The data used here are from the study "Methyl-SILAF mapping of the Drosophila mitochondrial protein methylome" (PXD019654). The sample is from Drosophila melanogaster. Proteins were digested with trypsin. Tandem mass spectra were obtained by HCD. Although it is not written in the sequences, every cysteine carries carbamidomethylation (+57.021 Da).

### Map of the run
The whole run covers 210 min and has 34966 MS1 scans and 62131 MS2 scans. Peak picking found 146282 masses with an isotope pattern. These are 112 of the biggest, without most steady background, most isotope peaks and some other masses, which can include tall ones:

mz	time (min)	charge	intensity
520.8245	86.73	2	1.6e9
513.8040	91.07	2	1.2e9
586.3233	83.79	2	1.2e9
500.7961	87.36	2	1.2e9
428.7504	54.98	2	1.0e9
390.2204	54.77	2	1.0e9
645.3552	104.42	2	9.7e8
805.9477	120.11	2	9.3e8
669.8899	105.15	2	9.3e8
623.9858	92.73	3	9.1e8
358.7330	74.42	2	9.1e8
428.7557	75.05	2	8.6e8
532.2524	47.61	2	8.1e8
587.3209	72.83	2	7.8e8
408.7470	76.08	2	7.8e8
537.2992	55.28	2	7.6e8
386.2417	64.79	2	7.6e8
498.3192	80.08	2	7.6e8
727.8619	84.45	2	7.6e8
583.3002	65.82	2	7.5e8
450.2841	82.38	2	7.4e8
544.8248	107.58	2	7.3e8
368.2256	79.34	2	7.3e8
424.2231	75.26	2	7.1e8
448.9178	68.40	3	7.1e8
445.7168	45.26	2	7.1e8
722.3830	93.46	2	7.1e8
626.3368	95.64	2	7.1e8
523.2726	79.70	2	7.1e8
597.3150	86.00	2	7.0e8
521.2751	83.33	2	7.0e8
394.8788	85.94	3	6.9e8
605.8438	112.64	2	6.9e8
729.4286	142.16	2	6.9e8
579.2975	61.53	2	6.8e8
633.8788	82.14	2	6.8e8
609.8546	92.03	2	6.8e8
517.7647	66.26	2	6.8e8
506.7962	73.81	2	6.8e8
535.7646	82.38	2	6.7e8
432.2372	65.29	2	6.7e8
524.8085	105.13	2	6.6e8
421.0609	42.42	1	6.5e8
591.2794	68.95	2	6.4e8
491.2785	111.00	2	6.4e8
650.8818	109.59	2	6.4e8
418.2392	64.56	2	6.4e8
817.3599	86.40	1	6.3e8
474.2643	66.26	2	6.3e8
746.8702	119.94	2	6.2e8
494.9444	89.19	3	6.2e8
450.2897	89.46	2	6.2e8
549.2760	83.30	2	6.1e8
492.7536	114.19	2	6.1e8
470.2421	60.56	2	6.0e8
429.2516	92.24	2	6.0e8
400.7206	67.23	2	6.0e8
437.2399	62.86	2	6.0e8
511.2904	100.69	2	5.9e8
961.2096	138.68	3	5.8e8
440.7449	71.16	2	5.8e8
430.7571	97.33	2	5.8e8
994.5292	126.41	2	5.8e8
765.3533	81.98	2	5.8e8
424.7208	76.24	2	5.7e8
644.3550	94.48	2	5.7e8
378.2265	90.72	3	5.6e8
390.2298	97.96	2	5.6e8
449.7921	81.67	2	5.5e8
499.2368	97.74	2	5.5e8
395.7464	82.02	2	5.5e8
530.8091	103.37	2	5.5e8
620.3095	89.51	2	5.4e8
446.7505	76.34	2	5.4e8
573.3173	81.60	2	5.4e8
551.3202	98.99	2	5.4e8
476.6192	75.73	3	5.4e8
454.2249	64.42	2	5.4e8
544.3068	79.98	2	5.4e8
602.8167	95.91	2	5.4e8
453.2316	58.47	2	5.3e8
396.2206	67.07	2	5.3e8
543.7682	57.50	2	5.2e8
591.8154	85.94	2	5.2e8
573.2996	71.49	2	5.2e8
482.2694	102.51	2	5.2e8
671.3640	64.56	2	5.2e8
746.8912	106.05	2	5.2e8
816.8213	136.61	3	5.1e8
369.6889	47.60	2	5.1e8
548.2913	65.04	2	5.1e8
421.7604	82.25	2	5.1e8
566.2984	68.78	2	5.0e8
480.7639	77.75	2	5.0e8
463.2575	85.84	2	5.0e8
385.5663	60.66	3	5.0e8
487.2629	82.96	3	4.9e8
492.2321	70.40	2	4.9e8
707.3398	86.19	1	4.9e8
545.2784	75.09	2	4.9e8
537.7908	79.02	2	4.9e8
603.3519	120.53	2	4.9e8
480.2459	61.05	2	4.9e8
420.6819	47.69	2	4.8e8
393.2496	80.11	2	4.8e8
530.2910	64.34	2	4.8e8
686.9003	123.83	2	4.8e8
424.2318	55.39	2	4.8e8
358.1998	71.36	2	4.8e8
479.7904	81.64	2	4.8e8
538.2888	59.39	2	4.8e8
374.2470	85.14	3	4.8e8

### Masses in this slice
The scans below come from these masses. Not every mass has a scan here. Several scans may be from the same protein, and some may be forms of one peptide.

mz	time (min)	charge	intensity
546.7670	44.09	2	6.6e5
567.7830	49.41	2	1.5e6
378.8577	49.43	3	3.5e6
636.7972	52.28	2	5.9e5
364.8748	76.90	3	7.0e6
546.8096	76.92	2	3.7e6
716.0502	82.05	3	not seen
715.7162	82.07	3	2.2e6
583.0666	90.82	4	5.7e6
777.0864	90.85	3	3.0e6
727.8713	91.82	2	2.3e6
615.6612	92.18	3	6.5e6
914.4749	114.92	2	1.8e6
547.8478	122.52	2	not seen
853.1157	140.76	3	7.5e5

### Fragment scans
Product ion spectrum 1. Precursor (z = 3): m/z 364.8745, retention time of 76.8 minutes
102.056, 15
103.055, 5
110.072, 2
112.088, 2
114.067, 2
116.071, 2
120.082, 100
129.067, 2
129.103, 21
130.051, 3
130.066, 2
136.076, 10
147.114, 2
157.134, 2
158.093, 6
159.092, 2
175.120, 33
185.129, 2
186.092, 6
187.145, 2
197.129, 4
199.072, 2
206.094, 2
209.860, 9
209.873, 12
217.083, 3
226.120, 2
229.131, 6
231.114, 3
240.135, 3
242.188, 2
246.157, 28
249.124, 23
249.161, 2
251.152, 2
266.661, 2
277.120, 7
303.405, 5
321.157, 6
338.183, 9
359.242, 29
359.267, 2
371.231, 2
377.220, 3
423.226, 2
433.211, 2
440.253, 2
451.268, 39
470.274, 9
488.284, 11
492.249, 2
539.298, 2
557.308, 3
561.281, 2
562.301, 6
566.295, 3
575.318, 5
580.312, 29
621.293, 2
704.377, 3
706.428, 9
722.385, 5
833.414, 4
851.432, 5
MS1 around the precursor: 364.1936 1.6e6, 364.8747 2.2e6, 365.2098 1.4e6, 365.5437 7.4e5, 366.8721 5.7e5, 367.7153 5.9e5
Likeliest peptide: LKEFSELAR [99%]
From: serine--tRNA ligase (SerRS-m, Q9VF85)
What each peak is: Imm-E at 102.056, Imm-R-NH3 at 112.088, Imm-F at 120.082, int. LA-CO at 157.134, y1-NH3 at 158.093, y1 at 175.120, int. LA at 185.129, int. SE-H2O at 199.072, int. SE at 217.083, y2-NH3 at 229.131, b2 at 242.188, y2 at 246.157, int. EF-CO at 249.124, int. EF at 277.120, y3 at 359.242, b3 at 371.231, y4-H2O at 470.274, y4 at 488.284, int. KEFS at 492.249, y5-H2O at 557.308, y5 at 575.318, y6-H2O at 704.377, y6 at 722.385, y7-H2O at 833.414, y7 at 851.432

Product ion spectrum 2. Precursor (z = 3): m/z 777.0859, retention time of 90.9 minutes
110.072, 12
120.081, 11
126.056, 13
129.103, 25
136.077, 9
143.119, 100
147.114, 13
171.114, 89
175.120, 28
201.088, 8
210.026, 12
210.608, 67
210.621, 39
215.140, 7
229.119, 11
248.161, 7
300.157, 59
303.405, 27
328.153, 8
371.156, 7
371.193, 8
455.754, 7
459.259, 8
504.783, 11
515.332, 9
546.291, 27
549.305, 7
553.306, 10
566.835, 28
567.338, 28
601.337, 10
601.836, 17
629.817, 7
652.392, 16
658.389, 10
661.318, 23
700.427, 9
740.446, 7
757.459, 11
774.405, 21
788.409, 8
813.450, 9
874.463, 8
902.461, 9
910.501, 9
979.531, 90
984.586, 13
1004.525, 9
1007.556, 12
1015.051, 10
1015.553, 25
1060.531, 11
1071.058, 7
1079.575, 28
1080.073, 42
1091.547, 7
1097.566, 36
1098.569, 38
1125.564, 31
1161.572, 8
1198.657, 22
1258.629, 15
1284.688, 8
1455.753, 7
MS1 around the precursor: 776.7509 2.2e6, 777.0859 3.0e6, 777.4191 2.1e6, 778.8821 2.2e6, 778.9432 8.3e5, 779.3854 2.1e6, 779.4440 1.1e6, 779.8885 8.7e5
Likeliest peptide: AVEAPIHRPVPTSAQLDELER as its M+1 isotope [99%]
From: serine--tRNA ligase (SerRS-m, Q9VF85)
What each peak is: Imm-H at 110.072, a2 at 143.119, b2 at 171.114, y1 at 175.120, int. EA at 201.088, int. VE at 229.119, b3 at 300.157, b4 at 371.193, y4 at 546.291, y11^2+ at 629.817, y5 at 661.318, int. PIHRPV at 700.427, y6 at 774.405, y15^2+ at 874.463, y7 at 902.461, y17^2+ at 979.531, b19-NH3^2+ at 1004.525, y18^2+ at 1015.051, y18^2+ iso1 at 1015.553, y9 at 1060.531, y19-NH3^2+ at 1071.058, y19^2+ at 1079.575, y19^2+ iso1 at 1080.073, y10 at 1161.572, y11 at 1258.629

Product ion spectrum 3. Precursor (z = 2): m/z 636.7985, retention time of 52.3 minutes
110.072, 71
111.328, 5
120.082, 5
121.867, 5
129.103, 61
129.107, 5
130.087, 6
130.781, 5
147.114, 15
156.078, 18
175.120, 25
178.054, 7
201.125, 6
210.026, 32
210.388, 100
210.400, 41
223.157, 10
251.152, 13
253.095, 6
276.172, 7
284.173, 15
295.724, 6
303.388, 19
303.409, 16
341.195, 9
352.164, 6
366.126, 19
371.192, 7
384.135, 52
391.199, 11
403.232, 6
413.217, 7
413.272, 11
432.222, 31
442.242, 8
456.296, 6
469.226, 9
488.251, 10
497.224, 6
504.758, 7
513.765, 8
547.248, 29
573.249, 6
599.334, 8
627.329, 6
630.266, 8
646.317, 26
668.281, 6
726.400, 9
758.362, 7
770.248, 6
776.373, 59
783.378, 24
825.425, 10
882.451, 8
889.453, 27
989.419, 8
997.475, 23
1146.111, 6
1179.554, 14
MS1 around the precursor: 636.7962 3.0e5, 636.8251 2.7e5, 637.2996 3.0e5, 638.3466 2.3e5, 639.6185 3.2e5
Likeliest peptide: MDHLGNYTGHK [99%]
From: serine--tRNA ligase (SerRS-m, Q9VF85)
What each peak is: Imm-H at 110.072, y1-H2O at 129.103, y1-NH3 at 130.087, y1 at 147.114, y2 at 284.173, y3 at 341.195, b3-H2O at 366.126, b3 at 384.135, y4 at 442.242, a4 at 469.226, b4 at 497.224, y9-H2O^2+ at 504.758, y9^2+ at 513.765, b6 at 668.281, y7-H2O at 758.362, y7 at 776.373, y8 at 889.453, b9 at 989.419

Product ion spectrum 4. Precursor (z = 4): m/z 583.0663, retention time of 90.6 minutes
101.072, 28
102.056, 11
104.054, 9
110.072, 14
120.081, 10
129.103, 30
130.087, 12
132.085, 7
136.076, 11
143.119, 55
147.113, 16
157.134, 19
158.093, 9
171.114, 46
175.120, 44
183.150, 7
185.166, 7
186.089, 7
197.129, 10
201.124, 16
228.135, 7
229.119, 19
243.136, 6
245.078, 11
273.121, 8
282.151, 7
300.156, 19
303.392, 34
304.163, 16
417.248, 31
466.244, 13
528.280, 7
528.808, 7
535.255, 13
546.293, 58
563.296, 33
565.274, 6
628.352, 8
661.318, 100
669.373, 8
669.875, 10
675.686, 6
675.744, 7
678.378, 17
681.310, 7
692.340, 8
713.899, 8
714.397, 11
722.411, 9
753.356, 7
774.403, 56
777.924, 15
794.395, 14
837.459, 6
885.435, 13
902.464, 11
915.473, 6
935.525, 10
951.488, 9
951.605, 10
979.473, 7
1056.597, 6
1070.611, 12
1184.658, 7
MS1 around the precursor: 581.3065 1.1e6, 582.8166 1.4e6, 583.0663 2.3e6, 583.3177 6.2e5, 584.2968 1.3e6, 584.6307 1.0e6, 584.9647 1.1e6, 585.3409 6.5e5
Likeliest peptide: AVEAPIHRPVPTSAQLDELER as its M+1 isotope [99%]
From: serine--tRNA ligase (SerRS-m, Q9VF85)
What each peak is: Imm-Q at 101.072, Imm-E at 102.056, Imm-H at 110.072, a2 at 143.119, y1-NH3 at 158.093, b2 at 171.114, y1 at 175.120, int. PV at 197.129, int. VE-CO at 201.124, int. VE at 229.119, int. EL at 243.136, int. DE at 245.078, b3 at 300.156, y2 at 304.163, y3 at 417.248, y4-H2O at 528.280, y4 at 546.293, y5 at 661.318, b13-H2O^2+ at 669.373, b13-H2O^2+ iso1 at 669.875, b13^2+ at 678.378, b14^2+ at 713.899, b14^2+ iso1 at 714.397, y6 at 774.403, b15^2+ at 777.924, y7-NH3 at 885.435, y7 at 902.464, b10 at 1070.611

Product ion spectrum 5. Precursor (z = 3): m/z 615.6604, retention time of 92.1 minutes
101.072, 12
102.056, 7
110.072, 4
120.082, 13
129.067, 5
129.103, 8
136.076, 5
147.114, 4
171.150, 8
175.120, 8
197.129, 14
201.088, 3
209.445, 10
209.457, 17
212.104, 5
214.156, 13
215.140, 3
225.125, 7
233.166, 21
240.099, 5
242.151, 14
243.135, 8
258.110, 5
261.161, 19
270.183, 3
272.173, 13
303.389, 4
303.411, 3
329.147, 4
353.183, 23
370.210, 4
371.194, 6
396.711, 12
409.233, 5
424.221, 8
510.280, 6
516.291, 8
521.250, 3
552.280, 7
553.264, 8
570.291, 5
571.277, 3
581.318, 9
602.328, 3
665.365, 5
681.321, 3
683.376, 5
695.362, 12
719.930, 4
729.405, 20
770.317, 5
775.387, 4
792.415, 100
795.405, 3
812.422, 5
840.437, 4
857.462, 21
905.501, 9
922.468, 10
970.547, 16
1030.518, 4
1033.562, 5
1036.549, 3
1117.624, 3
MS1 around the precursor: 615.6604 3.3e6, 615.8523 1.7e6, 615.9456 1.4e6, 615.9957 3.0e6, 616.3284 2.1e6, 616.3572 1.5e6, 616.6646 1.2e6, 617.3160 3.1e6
Likeliest peptide: QLQAELEQLPNATHPR [99%]
From: serine--tRNA ligase (SerRS-m, Q9VF85)
What each peak is: a1 at 101.072, Imm-E at 102.056, Imm-H at 110.072, y1 at 175.120, int. AE at 201.088, int. PN at 212.104, a2 at 214.156, int. EL-CO at 215.140, b2-NH3 at 225.125, int. EQ-H2O at 240.099, b2 at 242.151, int. EL at 243.135, int. EQ at 258.110, y2 at 272.173, int. QAE at 329.147, b3-NH3 at 353.183, b3 at 370.210, int. LEQ at 371.194, y7^2+ at 396.711, y3 at 409.233, b4-NH3 at 424.221, y4 at 510.280, int. PNATH at 521.250, b5-H2O at 552.280, b5-NH3 at 553.264, b5 at 570.291, y5 at 581.318, b6-H2O at 665.365, b6 at 683.376, y6 at 695.362, y7-NH3 at 775.387, y7 at 792.415, b7 at 812.422, y8 at 905.501, b8-H2O at 922.468, y9 at 1033.562
Another precursor seems to contribute: LFIQNVQNVR [z=2] - b2 at 261.161, y4 at 516.291, y6 at 729.405, y7 at 857.462, y8 at 970.547, y9 at 1117.624

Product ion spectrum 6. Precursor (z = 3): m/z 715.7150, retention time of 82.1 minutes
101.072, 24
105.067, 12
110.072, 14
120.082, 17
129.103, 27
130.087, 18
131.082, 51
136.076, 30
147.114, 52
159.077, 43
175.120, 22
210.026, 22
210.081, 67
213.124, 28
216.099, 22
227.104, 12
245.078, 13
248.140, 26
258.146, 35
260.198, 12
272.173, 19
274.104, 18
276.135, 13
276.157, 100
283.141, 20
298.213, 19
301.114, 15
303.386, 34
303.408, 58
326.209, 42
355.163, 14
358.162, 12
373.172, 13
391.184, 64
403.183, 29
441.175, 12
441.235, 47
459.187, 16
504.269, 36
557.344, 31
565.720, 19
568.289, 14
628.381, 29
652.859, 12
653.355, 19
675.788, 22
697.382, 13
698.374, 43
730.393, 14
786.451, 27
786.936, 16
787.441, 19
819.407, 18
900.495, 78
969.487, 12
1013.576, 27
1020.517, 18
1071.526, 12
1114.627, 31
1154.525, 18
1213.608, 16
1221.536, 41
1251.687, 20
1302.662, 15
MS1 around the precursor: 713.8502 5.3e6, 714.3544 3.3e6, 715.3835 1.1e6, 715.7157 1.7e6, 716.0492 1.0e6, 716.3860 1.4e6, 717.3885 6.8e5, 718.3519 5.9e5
Likeliest peptide: SADGQILHAHTINGTATAIPR as its M+1 isotope [99%]
From: serine--tRNA ligase (SerRS-m, Q9VF85)
What each peak is: Imm-Q at 101.072, Imm-H at 110.072, a2 at 131.082, b2 at 159.077, y1 at 175.120, y2 at 272.173, b3 at 274.104, int. DGQ at 301.114, b5-H2O at 441.175, b5 at 459.187, y5 at 557.344, y6 at 628.381, y13-H2O^2+ at 652.859, y13-NH3^2+ at 653.355, y14^2+ at 730.393, y8 at 786.451, y15^2+ at 786.936, y15^2+ iso1 at 787.441, y9 at 900.495, y10 at 1013.576, y11 at 1114.627, y12 at 1251.687

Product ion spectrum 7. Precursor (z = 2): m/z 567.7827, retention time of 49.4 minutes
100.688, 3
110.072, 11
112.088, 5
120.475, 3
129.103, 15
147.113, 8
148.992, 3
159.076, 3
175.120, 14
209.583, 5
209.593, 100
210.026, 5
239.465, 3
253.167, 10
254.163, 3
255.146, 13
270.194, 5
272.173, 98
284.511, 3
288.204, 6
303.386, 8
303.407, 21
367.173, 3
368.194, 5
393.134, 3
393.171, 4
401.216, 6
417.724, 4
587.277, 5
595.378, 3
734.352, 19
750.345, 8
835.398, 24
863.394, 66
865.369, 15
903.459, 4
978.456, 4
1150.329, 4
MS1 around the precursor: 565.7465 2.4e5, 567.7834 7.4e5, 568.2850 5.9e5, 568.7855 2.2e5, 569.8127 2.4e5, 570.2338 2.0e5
Likeliest peptide: LRDYGEEPR [99%]
From: serine--tRNA ligase (SerRS-m, Q9VF85)
What each peak is: Imm-R-NH3 at 112.088, y1 at 175.120, b2-NH3 at 253.167, y2-H2O at 254.163, y2-NH3 at 255.146, b2 at 270.194, y2 at 272.173, b3-NH3 at 368.194, y3 at 401.216, y5 at 587.277, b6 at 734.352, y6 at 750.345, a7 at 835.398, b7 at 863.394, y7 at 865.369

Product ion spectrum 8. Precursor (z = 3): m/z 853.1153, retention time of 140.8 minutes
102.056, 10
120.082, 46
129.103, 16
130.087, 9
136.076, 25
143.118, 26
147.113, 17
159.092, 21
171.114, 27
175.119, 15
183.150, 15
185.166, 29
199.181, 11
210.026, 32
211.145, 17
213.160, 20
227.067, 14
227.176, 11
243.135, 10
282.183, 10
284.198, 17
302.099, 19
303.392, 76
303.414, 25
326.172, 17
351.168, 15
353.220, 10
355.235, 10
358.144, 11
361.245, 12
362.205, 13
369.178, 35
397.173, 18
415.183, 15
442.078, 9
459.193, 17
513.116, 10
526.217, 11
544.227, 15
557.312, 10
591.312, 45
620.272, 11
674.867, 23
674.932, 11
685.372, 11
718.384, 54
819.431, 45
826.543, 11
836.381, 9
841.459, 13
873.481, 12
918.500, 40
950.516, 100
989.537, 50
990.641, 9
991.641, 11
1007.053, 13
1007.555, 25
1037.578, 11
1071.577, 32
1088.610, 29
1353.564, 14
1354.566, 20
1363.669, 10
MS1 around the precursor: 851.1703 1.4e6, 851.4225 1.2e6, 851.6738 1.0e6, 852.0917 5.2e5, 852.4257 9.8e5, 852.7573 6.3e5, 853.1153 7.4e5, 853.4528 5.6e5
Likeliest peptide: EDGIEIPAVLRPFMDNQELITR as its M+1 isotope [90%]
From: serine--tRNA ligase (SerRS-m, Q9VF85)
What each peak is: a1 at 102.056, Imm-F at 120.082, y1 at 175.119, b2-H2O at 227.067, int. IPA at 282.183, int. AVL at 284.198, b3 at 302.099, b4-H2O at 397.173, b4 at 415.183, b5-H2O at 526.217, b5 at 544.227, y7 at 873.481, y16^2+ at 950.516, y17^2+ at 1007.053, y17^2+ iso1 at 1007.555, y18^2+ at 1071.577, y11 at 1363.669

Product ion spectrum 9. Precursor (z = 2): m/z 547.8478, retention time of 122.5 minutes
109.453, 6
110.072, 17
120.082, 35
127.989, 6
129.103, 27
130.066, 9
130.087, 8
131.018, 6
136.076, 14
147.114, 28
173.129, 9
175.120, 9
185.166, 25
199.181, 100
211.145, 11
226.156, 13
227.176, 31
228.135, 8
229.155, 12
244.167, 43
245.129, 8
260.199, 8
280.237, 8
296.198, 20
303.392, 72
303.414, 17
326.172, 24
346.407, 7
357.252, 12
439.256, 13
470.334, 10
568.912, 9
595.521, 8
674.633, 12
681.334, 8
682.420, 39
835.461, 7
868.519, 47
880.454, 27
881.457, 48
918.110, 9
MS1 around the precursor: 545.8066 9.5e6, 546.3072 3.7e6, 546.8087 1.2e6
Likeliest peptide: LISVPDILPK [99%]
From: serine--tRNA ligase (SerRS-m, Q9VF85)
What each peak is: y1-H2O at 129.103, y1-NH3 at 130.087, y1 at 147.114, a2 at 199.181, int. LP at 211.145, y2-H2O at 226.156, b2 at 227.176, y2 at 244.167, b3-H2O at 296.198, int. PDI at 326.172, y3 at 357.252, int. PDIL at 439.256, y4 at 470.334, y6 at 682.420, y8 at 868.519

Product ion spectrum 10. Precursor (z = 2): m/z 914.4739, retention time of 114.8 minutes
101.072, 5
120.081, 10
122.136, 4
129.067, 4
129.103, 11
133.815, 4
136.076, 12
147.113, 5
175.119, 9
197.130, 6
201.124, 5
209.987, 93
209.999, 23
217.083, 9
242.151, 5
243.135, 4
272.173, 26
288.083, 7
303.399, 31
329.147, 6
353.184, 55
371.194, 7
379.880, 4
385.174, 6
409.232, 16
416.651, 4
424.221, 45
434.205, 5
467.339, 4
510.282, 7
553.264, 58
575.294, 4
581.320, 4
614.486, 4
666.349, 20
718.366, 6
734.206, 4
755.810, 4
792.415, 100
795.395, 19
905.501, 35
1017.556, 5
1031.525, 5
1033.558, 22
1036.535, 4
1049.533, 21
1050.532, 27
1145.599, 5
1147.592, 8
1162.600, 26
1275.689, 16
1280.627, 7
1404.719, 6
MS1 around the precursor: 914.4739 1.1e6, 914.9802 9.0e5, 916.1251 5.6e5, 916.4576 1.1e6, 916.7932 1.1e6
Relative to scan 5, the neutral mass is about 17.03 Da lighter. Shared peaks include that scan's y1, y2, y3, y4, y5, y7, y8 and y9. Shifted by that mass: that scan's b3 to 353.184, b5 to 553.264, b6 to 666.349, b7 to 795.395.
Likeliest peptide: [Gln->pyro-Glu]-QLQAELEQLPNATHPR [99%]
From: serine--tRNA ligase (SerRS-m, Q9VF85)
What each peak is: Imm-Q at 101.072, y1 at 175.119, a2 at 197.130, int. LQ at 242.151, int. EL at 243.135, y2 at 272.173, int. QAE at 329.147, b3 at 353.184, int. LEQ at 371.194, y3 at 409.232, b4 at 424.221, y4 at 510.282, b5 at 553.264, y5 at 581.320, b6 at 666.349, y7 at 792.415, b7 at 795.395, y8 at 905.501, y9 at 1033.558, b9 at 1036.535, y10 at 1162.600, y11 at 1275.689, y12 at 1404.719

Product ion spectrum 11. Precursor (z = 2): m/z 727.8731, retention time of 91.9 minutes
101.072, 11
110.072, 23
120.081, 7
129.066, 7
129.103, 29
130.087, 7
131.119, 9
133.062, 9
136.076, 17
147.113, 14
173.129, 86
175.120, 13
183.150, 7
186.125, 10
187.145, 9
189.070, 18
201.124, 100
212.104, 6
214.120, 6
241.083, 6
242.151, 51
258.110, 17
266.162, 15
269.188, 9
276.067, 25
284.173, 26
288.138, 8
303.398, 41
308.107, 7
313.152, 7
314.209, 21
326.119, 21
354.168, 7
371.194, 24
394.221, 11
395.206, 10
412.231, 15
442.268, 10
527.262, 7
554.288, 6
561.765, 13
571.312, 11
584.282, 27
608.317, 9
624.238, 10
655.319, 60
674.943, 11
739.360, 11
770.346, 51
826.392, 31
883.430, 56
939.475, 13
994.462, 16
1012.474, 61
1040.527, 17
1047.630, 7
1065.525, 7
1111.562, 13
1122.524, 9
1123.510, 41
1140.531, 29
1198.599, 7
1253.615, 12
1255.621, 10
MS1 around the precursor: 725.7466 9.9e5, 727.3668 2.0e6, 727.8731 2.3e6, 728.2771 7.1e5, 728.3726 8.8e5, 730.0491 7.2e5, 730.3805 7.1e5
Likeliest peptide: SLIQELDAGDQHK as its M+1 isotope [99%]
From: serine--tRNA ligase (SerRS-m, Q9VF85)
What each peak is: Imm-Q at 101.072, Imm-H at 110.072, int. AG at 129.066, y1-H2O at 129.103, y1-NH3 at 130.087, y1 at 147.113, a2 at 173.129, b2 at 201.124, int. IQ at 242.151, int. QE at 258.110, y2-H2O at 266.162, y2 at 284.173, b3 at 314.209, int. IQE at 371.194, y3-H2O at 394.221, y3-NH3 at 395.206, y3 at 412.231, b4 at 442.268, y4 at 527.262, b5-NH3 at 554.288, y10-H2O^2+ at 561.765, b5 at 571.312, y5 at 584.282, y6 at 655.319, y7 at 770.346, y8 at 883.430, y9-H2O at 994.462, y9 at 1012.474, y10-H2O at 1122.524, y10-NH3 at 1123.510, y10 at 1140.531, y11 at 1253.615

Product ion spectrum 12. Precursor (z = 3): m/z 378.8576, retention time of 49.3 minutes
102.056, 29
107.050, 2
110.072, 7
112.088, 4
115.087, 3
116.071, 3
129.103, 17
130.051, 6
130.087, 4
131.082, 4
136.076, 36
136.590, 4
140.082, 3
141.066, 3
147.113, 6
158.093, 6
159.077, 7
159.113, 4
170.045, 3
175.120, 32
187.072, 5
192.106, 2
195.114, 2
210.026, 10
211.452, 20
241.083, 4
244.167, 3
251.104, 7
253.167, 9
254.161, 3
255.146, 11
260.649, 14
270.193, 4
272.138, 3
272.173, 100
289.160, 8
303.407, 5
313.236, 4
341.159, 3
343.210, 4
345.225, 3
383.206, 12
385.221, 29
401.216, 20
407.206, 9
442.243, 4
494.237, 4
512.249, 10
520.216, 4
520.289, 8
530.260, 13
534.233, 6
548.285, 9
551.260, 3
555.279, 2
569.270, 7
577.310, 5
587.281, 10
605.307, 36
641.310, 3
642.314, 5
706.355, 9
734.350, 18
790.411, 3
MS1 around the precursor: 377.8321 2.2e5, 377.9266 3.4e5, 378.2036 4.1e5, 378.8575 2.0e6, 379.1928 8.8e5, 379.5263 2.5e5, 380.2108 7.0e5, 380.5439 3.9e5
The same neutral mass as scan 7, in a different charge state and at about the same time. The peaks in common include that scan's b2, b6, y1, y2, y3 and y5.
Likeliest peptide: LRDYGEEPR [99%]
From: serine--tRNA ligase (SerRS-m, Q9VF85)
What each peak is: Imm-E at 102.056, Imm-R-NH3 at 112.088, Imm-Y at 136.076, y2^2+ at 136.590, y1-NH3 at 158.093, int. GE-CO at 159.077, y1 at 175.120, int. GE at 187.072, y3-H2O^2+ at 192.106, b2-NH3 at 253.167, y2-H2O at 254.161, y2-NH3 at 255.146, b2 at 270.193, int. RD at 272.138, y2 at 272.173, y3-H2O at 383.206, b3 at 385.221, y3 at 401.216, y4-H2O at 512.249, a4 at 520.289, y4 at 530.260, b4 at 548.285, y5-H2O at 569.270, a5 at 577.310, y5 at 587.281, b5 at 605.307, a6 at 706.355, b6 at 734.350

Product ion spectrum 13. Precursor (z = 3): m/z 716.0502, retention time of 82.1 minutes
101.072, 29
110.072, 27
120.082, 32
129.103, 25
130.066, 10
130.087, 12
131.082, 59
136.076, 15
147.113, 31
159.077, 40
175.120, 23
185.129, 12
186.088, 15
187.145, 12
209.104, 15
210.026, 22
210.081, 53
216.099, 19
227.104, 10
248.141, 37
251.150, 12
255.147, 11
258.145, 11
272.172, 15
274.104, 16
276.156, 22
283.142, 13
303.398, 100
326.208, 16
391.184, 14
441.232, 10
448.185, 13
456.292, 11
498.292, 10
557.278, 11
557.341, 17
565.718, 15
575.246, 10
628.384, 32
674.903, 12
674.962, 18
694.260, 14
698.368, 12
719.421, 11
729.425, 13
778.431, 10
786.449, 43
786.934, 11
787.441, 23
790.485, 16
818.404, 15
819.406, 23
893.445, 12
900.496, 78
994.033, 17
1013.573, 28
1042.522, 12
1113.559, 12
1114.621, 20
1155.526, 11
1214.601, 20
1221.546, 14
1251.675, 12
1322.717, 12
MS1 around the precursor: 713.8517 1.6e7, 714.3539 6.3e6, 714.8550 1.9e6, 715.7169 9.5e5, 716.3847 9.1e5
Likeliest peptide: SADGQILHAHTINGTATAIPR as its M+2 isotope [99%]
From: serine--tRNA ligase (SerRS-m, Q9VF85)
What each peak is: Imm-Q at 101.072, Imm-H at 110.072, a2 at 131.082, b2 at 159.077, y1 at 175.120, y2-NH3 at 255.147, y2 at 272.172, b3 at 274.104, y4 at 456.292, y10-H2O^2+ at 498.292, b11-H2O^2+ at 557.278, y5 at 557.341, y6 at 628.384, y7 at 729.425, y15-NH3^2+ at 778.431, y8 at 786.449, y15^2+ at 786.934, y15^2+ iso1 at 787.441, b9 at 893.445, y9 at 900.496, y10 at 1013.573, b11-H2O at 1113.559, y11 at 1114.621, y12 at 1251.675, y13 at 1322.717

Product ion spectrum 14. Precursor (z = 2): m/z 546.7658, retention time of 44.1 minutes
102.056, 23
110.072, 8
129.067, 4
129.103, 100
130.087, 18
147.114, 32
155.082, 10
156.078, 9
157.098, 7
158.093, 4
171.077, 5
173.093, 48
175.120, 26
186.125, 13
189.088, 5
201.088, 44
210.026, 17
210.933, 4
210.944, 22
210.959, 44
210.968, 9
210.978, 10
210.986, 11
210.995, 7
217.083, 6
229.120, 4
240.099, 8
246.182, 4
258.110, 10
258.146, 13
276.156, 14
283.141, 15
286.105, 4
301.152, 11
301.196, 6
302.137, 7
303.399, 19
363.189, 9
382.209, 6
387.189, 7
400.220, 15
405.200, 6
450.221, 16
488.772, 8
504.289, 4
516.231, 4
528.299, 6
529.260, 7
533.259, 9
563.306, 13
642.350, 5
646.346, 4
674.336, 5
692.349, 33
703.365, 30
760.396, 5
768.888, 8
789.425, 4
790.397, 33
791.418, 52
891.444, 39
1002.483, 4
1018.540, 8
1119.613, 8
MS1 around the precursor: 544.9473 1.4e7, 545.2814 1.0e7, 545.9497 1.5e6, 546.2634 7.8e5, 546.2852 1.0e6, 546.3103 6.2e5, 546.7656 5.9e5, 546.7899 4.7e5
Likeliest peptide: AETSGLQEEK as its M+1 isotope [99%]
From: serine--tRNA ligase (SerRS-m, Q9VF85)
What each peak is: Imm-E at 102.056, y1-H2O at 129.103, y1-NH3 at 130.087, y1 at 147.114, a2 at 173.093, b2 at 201.088, y2-H2O at 258.146, y2 at 276.156, b3 at 302.137, y3-H2O at 387.189, y3 at 405.200, y4-NH3 at 516.231, y4 at 533.259, y5 at 646.346, y6 at 703.365, y7 at 790.397, y8 at 891.444, y9-H2O at 1002.483

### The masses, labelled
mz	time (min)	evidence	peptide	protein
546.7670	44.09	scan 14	AETSGLQEEK as its M+1 isotope	SerRS-m
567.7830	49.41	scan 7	LRDYGEEPR	SerRS-m
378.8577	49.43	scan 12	LRDYGEEPR	SerRS-m
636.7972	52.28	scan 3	MDHLGNYTGHK	SerRS-m
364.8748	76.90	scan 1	LKEFSELAR	SerRS-m
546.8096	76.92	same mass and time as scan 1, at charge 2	LKEFSELAR	SerRS-m
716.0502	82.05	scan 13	SADGQILHAHTINGTATAIPR as its M+2 isotope	SerRS-m
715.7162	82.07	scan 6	SADGQILHAHTINGTATAIPR as its M+1 isotope	SerRS-m
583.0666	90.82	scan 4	AVEAPIHRPVPTSAQLDELER as its M+1 isotope	SerRS-m
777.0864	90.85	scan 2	AVEAPIHRPVPTSAQLDELER as its M+1 isotope	SerRS-m
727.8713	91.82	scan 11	SLIQELDAGDQHK as its M+1 isotope	SerRS-m
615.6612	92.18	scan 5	QLQAELEQLPNATHPR	SerRS-m
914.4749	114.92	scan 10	[Gln->pyro-Glu]-QLQAELEQLPNATHPR	SerRS-m
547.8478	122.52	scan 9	LISVPDILPK	SerRS-m
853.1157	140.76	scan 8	EDGIEIPAVLRPFMDNQELITR as its M+1 isotope	SerRS-m

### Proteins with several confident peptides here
- Scans 1, 2, 3, 4, 5, 6, 7, 8, 9, 10, 11, 12, 13 and 14: 10 peptides of serine--tRNA ligase (SerRS-m, Q9VF85). These scans cover residues 26-46, 62-74, 77-101, 117-125, 132-142, 172-181, 242-251, 349-369 and 381-402 of its 417 residues.